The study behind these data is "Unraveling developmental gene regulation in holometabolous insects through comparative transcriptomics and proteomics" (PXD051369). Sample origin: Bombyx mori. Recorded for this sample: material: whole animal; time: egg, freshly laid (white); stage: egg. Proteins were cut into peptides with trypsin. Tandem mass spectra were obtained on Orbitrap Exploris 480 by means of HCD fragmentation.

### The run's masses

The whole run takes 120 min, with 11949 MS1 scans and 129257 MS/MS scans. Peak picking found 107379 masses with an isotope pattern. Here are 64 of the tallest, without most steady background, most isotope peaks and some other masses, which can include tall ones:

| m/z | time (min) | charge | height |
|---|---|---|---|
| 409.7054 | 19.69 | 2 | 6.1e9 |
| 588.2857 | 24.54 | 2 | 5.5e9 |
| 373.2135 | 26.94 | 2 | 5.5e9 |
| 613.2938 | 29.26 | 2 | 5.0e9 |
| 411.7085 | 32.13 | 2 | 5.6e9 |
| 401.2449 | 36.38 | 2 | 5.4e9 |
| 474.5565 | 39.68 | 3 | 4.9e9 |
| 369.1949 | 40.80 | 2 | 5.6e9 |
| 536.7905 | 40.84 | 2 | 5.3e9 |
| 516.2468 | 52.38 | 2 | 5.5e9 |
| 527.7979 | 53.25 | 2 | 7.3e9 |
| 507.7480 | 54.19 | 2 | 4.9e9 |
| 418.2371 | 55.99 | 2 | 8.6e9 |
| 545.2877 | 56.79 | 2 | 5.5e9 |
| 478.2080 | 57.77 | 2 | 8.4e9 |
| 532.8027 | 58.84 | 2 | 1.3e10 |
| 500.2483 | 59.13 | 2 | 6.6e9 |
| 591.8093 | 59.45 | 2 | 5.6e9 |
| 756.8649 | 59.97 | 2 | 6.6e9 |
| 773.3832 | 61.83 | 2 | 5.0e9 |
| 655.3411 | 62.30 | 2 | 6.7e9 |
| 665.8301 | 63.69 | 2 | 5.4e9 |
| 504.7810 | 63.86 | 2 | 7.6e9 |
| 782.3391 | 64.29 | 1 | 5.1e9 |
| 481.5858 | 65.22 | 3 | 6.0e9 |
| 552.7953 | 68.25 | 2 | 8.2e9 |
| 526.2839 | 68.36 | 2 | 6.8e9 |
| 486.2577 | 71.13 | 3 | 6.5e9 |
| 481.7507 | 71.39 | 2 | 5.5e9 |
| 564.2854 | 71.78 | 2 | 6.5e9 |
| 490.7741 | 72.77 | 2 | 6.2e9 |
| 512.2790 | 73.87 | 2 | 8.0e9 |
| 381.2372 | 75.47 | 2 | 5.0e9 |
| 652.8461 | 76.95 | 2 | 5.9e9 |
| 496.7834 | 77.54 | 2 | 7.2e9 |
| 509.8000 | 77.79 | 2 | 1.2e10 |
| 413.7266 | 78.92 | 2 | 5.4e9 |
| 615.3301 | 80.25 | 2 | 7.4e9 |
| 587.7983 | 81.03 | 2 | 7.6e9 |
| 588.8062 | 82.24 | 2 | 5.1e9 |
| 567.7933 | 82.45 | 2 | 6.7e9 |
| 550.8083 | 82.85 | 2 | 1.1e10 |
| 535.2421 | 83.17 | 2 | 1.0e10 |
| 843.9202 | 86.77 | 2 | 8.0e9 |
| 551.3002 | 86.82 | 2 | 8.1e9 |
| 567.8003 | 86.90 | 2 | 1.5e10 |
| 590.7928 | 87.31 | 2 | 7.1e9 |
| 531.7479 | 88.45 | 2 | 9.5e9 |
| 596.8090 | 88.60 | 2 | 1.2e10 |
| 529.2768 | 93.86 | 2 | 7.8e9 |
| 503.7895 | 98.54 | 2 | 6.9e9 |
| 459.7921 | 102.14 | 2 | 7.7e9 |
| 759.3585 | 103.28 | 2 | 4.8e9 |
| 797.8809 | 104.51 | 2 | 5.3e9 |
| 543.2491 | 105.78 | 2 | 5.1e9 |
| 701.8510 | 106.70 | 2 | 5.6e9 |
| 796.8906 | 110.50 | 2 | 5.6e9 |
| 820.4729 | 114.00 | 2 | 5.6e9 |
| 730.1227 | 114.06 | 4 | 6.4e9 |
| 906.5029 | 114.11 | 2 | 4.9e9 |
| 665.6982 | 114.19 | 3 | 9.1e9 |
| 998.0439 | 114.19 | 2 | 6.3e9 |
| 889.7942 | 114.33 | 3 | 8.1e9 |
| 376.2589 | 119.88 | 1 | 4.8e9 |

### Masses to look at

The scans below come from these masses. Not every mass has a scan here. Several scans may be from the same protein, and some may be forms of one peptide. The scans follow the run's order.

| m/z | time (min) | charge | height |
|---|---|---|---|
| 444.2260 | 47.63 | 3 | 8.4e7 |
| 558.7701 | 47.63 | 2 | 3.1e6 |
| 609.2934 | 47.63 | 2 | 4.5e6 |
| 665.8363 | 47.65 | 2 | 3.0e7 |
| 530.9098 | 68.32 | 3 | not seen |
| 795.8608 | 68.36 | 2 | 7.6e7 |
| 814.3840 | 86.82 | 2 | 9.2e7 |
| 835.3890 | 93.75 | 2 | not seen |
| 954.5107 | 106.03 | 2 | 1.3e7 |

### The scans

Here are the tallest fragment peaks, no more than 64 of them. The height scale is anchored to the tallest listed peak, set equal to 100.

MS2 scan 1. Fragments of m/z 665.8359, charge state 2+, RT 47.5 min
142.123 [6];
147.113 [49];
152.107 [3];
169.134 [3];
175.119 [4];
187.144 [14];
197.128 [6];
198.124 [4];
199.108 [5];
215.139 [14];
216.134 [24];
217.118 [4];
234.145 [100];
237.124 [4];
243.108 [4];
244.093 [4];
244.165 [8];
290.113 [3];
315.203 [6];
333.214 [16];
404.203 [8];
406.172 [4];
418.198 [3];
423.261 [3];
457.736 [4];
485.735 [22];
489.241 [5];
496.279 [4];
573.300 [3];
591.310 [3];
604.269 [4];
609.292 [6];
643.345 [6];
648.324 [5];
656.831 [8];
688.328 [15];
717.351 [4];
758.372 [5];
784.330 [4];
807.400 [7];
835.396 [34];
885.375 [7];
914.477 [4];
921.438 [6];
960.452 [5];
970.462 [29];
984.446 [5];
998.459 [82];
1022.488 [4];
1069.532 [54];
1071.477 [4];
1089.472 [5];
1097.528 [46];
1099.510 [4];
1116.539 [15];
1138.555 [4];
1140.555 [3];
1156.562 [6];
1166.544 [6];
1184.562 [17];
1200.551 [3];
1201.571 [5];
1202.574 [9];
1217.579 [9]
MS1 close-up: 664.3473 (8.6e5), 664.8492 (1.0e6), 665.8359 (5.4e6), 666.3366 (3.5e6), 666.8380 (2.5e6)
Fragment assignments: y1 (147.113); y2 (234.145); y3 (333.214); y4 (496.279); y5 (643.345); y6 (758.372); y7 (914.477); y7^2 (457.736); y9 (1116.539); y10 (1217.579); y10^2 (609.292); b2 (215.139); b5 (573.300); b6 (688.328); b7 (835.396); b7^2 (418.198); b8 (998.459); b9 (1097.528); b10 (1184.562); y2-H2O (216.134); y2-NH3 (217.118); y3-H2O (315.203); y9-NH3 (1099.510); y10-NH3 (1200.551); b2-H2O (197.128); b10-H2O (1166.544); a2 (187.144); a7 (807.400); a8 (970.462); a9 (1069.532); a10 (1156.562); p-H2O^2 (656.831)
Proposed peptide: LTSDRDFYVSK
ID confidence: 0.99
Could also be: nothing close
From: Antichymotrypsin-2 (P80034)

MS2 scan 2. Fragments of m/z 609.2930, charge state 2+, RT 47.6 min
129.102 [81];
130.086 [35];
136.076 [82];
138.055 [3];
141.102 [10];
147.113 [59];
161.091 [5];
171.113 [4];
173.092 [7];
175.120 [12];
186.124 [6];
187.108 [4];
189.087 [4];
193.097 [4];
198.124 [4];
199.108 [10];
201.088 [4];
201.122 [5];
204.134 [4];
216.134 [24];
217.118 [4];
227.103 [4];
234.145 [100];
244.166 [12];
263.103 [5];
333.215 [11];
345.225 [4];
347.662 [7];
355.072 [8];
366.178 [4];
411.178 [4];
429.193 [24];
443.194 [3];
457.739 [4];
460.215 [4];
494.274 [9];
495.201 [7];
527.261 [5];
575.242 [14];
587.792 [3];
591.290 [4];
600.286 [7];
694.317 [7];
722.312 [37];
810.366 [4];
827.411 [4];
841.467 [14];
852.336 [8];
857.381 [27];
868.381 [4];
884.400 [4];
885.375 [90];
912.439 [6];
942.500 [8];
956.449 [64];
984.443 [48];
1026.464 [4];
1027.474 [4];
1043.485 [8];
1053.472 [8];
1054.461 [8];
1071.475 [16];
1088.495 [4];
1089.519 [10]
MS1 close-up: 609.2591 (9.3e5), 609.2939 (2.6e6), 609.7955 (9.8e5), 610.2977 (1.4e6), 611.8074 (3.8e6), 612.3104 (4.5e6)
Compared with scan 1, the neutral mass is about 113.09 Da lighter. The two peak together, so the shorter may have broken off the longer in the ion source. The peaks in common include scan 1's y1, y2, y3 and y7^2. Moved by the same mass: scan 1's b5 to 460.215 (b4 here), b6 to 575.242 (b5 here), b7 to 722.312 (b6 here), b8 to 885.375 (b7 here), b9 to 984.443 (b8 here).
Fragment assignments: y1 (147.113); y2 (234.145); y3 (333.215); y7^2 (457.739); b2 (189.087); b4 (460.215); b5 (575.242); b6 (722.312); b7 (885.375); b7^2 (443.194); b8 (984.443); b9 (1071.475); y1-H2O (129.102); y1-NH3 (130.086); y2-H2O (216.134); y2-NH3 (217.118); b9-H2O (1053.472); a2 (161.091); a6 (694.317); a7 (857.381); a8 (956.449); a9 (1043.485); p-H2O^2 (600.286); int VS (187.108); int DF (263.103); immonium Y (136.076)
Proposed peptide: TSDRDFYVSK
ID confidence: 0.99
Could also be: nothing close
From: Antichymotrypsin-2 (P80034)

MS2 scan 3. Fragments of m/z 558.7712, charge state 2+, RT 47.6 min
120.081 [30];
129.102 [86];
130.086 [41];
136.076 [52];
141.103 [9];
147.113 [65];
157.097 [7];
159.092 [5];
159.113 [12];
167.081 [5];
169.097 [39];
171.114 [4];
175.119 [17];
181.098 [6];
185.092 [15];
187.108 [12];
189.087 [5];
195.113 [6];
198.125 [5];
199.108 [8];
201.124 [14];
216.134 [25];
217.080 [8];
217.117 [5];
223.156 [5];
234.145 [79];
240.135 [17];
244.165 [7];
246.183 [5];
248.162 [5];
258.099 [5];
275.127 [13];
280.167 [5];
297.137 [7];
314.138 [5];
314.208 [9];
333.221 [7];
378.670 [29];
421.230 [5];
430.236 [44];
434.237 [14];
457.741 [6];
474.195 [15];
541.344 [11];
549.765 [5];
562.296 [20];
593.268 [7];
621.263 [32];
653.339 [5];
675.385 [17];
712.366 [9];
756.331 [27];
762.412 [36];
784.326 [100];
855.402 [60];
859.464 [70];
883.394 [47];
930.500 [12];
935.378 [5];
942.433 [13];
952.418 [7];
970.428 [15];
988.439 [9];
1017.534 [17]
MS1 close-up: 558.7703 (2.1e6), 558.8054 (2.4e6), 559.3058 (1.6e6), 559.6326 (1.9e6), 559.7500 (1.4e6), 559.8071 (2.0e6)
Relative to scan 2, this peptide measures about 101.04 Da lighter. The two peak together, so the shorter may have broken off the longer in the ion source. Shared peaks include that scan's y1, y2 and y7^2. Moved by the same mass: scan 2's b5 to 474.195 (b4 here), b6 to 621.263 (b5 here), b7 to 784.326 (b6 here), b8 to 883.394 (b7 here), b9 to 970.428 (b8 here).
Fragment assignments: y1 (147.113); y2 (234.145); y7^2 (457.741); b4 (474.195); b5 (621.263); b6 (784.326); b7 (883.394); b8 (970.428); y1-H2O (129.102); y1-NH3 (130.086); y2-H2O (216.134); y2-NH3 (217.117); b8-H2O (952.418); a5 (593.268); a6 (756.331); a7 (855.402); a8 (942.433); p-H2O^2 (549.765); int VS-CO (159.113); int VS-H2O (169.097); int VS (187.108); immonium F (120.081); immonium Y (136.076)
Proposed peptide: SDRDFYVSK
ID confidence: 0.99
Could also be: nothing close
From: Antichymotrypsin-2 (P80034)

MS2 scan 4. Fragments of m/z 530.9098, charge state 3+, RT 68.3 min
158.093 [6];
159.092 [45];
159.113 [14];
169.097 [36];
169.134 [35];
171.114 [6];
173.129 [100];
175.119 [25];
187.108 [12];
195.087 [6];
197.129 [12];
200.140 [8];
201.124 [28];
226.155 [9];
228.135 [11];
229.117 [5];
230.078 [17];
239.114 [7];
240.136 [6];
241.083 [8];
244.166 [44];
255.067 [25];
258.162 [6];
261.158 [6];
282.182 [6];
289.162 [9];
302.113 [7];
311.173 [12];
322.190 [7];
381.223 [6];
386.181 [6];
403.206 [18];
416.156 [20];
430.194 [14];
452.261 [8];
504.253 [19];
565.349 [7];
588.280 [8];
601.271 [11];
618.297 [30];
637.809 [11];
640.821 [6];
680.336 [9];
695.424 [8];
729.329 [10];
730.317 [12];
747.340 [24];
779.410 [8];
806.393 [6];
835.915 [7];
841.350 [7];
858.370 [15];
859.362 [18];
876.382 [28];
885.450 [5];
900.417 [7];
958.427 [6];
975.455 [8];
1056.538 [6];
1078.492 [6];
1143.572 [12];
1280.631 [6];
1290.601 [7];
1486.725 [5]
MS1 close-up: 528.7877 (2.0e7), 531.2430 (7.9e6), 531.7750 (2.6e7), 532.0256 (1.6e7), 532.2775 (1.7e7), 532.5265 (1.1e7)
Fragment assignments: y1 (175.119); y2 (289.162); y3 (403.206); y4 (504.253); y5 (618.297); y6 (747.340); y7 (876.382); y8 (975.455); b2 (201.124); b4 (430.194); y1-NH3 (158.093); y3-NH3 (386.181); y5-NH3 (601.271); y6-H2O (729.329); y6-NH3 (730.317); y7-H2O (858.370); y7-NH3 (859.362); y8-NH3 (958.427); a2 (173.129); int IN-CO (200.140); int IN (228.135); int VE (229.117); int ND (230.078); int DW (302.113); int NDW (416.156); immonium W (159.092)
Proposed peptide: SINDWVEENTNNR
ID confidence: 0.99
Could also be: nothing close
From: Antichymotrypsin-2 (P80034)

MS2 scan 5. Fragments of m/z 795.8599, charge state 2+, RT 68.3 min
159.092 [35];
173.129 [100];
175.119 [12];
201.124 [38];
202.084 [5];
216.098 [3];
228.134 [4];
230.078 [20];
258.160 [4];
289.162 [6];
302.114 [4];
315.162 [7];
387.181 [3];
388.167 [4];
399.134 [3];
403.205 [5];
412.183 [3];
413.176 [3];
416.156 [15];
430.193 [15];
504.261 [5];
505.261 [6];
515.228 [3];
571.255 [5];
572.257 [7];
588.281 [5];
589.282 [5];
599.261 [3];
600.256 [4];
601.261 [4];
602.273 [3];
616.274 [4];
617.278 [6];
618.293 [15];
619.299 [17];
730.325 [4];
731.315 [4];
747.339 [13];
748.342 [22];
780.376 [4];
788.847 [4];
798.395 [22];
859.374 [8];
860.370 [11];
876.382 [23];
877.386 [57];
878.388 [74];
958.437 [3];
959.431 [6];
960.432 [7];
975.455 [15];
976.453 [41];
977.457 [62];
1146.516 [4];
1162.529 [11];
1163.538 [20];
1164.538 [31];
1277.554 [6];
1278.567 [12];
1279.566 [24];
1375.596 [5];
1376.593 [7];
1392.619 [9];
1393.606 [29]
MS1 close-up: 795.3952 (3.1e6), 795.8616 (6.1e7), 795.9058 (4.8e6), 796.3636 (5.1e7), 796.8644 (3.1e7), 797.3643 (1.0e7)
Same neutral mass as scan 4, in a different charge state and at about the same time. Recurring here: scan 4's b4, y1, y2, y3, y5, y6, y7 and y8.
Fragment assignments: y1 (175.119); y2 (289.162); y3 (403.205); y5 (618.293); y6 (747.339); y7 (876.382); y8 (975.455); b2 (201.124); b4 (430.193); b5 (616.274); b4-H2O (412.183); a2 (173.129); a5 (588.281); int NDW (416.156); int NDWV (515.228); immonium W (159.092)
Proposed peptide: SINDWVEENTNNR
ID confidence: 0.99
Could also be: nothing close
From: Antichymotrypsin-2 (P80034)

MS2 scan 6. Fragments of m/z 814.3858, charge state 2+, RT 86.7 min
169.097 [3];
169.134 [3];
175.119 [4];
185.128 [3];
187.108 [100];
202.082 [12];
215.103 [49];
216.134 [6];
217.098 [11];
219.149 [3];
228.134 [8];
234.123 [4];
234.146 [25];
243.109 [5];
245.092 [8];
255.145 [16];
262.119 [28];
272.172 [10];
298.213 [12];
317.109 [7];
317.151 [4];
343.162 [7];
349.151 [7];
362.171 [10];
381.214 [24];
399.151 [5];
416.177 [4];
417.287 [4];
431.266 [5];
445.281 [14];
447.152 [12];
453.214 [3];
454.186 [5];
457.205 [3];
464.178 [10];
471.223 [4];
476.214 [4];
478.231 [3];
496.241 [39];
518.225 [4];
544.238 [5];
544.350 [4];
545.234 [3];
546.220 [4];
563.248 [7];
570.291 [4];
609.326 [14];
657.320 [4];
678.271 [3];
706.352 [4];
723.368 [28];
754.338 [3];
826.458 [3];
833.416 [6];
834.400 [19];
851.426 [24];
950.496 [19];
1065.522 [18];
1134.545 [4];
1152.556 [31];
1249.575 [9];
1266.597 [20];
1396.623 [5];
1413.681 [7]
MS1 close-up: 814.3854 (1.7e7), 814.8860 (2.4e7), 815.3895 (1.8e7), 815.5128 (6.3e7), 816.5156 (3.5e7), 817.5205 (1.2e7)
Fragment assignments: y2 (234.146); y3 (381.214); y4 (496.241); y5 (609.326); y6 (723.368); y7 (851.426); y8 (950.496); y9 (1065.522); y10 (1152.556); y11 (1266.597); b2 (215.103); b3 (362.171); b4 (476.214); b5 (563.248); b6 (678.271); y2-H2O (216.134); y4-H2O (478.231); y7-H2O (833.416); y7-NH3 (834.400); y10-H2O (1134.545); y11-NH3 (1249.575); b5-H2O (545.234); b5-NH3 (546.220); a2 (187.108); int NS (202.082); int VQ (228.134); int FN-CO (234.123); int QN (243.109); int FN (262.119); int NSD (317.109); int DVQ (343.162); int FNS (349.151); int NSDV (416.177); int DVQN (457.205); int FNSD (464.178); int QNID (471.223)
Proposed peptide: DVFNSDVQNIDFSK
ID confidence: 0.99
Could also be: nothing close
From: Antichymotrypsin-2 (P80034)

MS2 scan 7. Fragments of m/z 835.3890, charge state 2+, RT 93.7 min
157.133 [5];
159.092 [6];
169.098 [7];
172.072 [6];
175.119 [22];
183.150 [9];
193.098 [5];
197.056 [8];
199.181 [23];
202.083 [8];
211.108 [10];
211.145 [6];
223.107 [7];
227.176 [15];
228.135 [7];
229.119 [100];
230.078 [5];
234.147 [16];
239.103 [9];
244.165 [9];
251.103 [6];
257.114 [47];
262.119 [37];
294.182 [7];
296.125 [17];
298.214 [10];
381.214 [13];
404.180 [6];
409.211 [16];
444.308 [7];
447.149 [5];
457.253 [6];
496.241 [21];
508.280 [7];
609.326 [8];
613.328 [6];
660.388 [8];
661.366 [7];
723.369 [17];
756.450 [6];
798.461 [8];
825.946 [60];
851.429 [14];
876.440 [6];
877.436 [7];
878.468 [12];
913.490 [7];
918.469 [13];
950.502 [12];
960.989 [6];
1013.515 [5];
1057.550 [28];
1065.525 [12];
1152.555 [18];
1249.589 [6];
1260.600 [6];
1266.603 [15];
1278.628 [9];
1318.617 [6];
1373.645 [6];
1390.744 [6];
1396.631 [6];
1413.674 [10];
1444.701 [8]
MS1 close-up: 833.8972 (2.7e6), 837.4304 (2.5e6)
Compared with scan 6, this peptide measures about 42.01 Da heavier. The peaks in common include scan 6's y4, y5, y6, y7, y8, y9, y10 and y11. Moved by the same mass: that scan's b2 to 257.114, b3 to 404.180.
Fragment assignments: y2 (234.147); y3 (381.214); y4 (496.241); y5 (609.326); y6 (723.369); y7 (851.429); y8 (950.502); y9 (1065.525); y10 (1152.555); y11 (1266.603); y12 (1413.674); b2 (257.114); b3 (404.180); y12-NH3 (1396.631); b2-H2O (239.103); a2 (229.119); int NS (202.083); int VQ (228.135); int FN (262.119)
Proposed peptide: [+42.0106]-DVFNSDVQNIDFSK
ID confidence: 0.80
Could also be: nothing close
From: Antichymotrypsin-2 (P80034), if the peptide is right

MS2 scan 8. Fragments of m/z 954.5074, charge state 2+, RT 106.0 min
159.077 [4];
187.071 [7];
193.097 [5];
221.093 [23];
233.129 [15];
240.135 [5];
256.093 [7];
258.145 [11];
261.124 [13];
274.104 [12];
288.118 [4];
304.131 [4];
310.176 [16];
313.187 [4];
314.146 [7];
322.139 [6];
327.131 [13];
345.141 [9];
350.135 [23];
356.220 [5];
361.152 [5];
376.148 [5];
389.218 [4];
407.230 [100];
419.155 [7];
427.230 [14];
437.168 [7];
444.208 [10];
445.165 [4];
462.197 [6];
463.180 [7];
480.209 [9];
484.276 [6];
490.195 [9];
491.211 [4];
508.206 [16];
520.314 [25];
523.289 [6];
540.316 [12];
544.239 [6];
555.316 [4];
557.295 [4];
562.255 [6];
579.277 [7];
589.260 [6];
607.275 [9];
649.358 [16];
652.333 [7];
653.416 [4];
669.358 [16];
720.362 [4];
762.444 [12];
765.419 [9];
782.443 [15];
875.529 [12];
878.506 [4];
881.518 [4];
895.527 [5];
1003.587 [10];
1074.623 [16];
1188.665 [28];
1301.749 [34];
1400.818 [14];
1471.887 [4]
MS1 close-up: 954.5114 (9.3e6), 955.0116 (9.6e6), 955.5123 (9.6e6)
Fragment assignments: y2 (310.176); y3 (407.230); y4 (520.314); y5 (649.358); y6 (762.444); y7 (875.529); y8 (1003.587); y9 (1074.623); y10 (1188.665); y11 (1301.749); y12 (1400.818); b2 (221.093); b3 (350.135); b4 (437.168); b5 (508.206); b6 (607.275); b7 (720.362); y3-H2O (389.218); b4-H2O (419.155); b5-H2O (490.195); b6-H2O (589.260); a2 (193.097); a3 (322.139); a5 (480.209); a6 (579.277); int SA (159.077); int GE (187.071); int PY-CO (233.129); int SAV-H2O (240.135); int GES-H2O (256.093); int SAV (258.145); int PY (261.124); int GES (274.104); int ESA (288.118); int AQL (313.187); int NAQ (314.146); int GESA (345.141); int LIE (356.220); int LNAQ (427.230); int QLIE (484.276)
Proposed peptide: YGESAVLNAQLIEIPYK
ID confidence: 0.99
Could also be: nothing close
From: Antichymotrypsin-2 (P80034)

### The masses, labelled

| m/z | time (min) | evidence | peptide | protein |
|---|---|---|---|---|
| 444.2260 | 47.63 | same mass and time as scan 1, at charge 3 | LTSDRDFYVSK | Antichymotrypsin-2 (P80034) |
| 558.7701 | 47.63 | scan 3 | SDRDFYVSK | Antichymotrypsin-2 (P80034) |
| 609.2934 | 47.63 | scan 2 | TSDRDFYVSK | Antichymotrypsin-2 (P80034) |
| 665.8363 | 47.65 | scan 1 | LTSDRDFYVSK | Antichymotrypsin-2 (P80034) |
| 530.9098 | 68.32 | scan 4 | SINDWVEENTNNR | Antichymotrypsin-2 (P80034) |
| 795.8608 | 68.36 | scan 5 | SINDWVEENTNNR | Antichymotrypsin-2 (P80034) |
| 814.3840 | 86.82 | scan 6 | DVFNSDVQNIDFSK | Antichymotrypsin-2 (P80034) |
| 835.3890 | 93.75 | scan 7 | [+42.0106]-DVFNSDVQNIDFSK (uncertain) | Antichymotrypsin-2 (P80034), if the peptide is right |
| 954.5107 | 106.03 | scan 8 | YGESAVLNAQLIEIPYK | Antichymotrypsin-2 (P80034) |

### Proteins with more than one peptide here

- Scans 1, 2, 3, 4, 5, 6 and 8: 6 peptides of Antichymotrypsin-2 (P80034). These scans cover residues 114-127, 134-146, 182-192 and 209-225 of its 375 residues. Scan 7 may belong here too.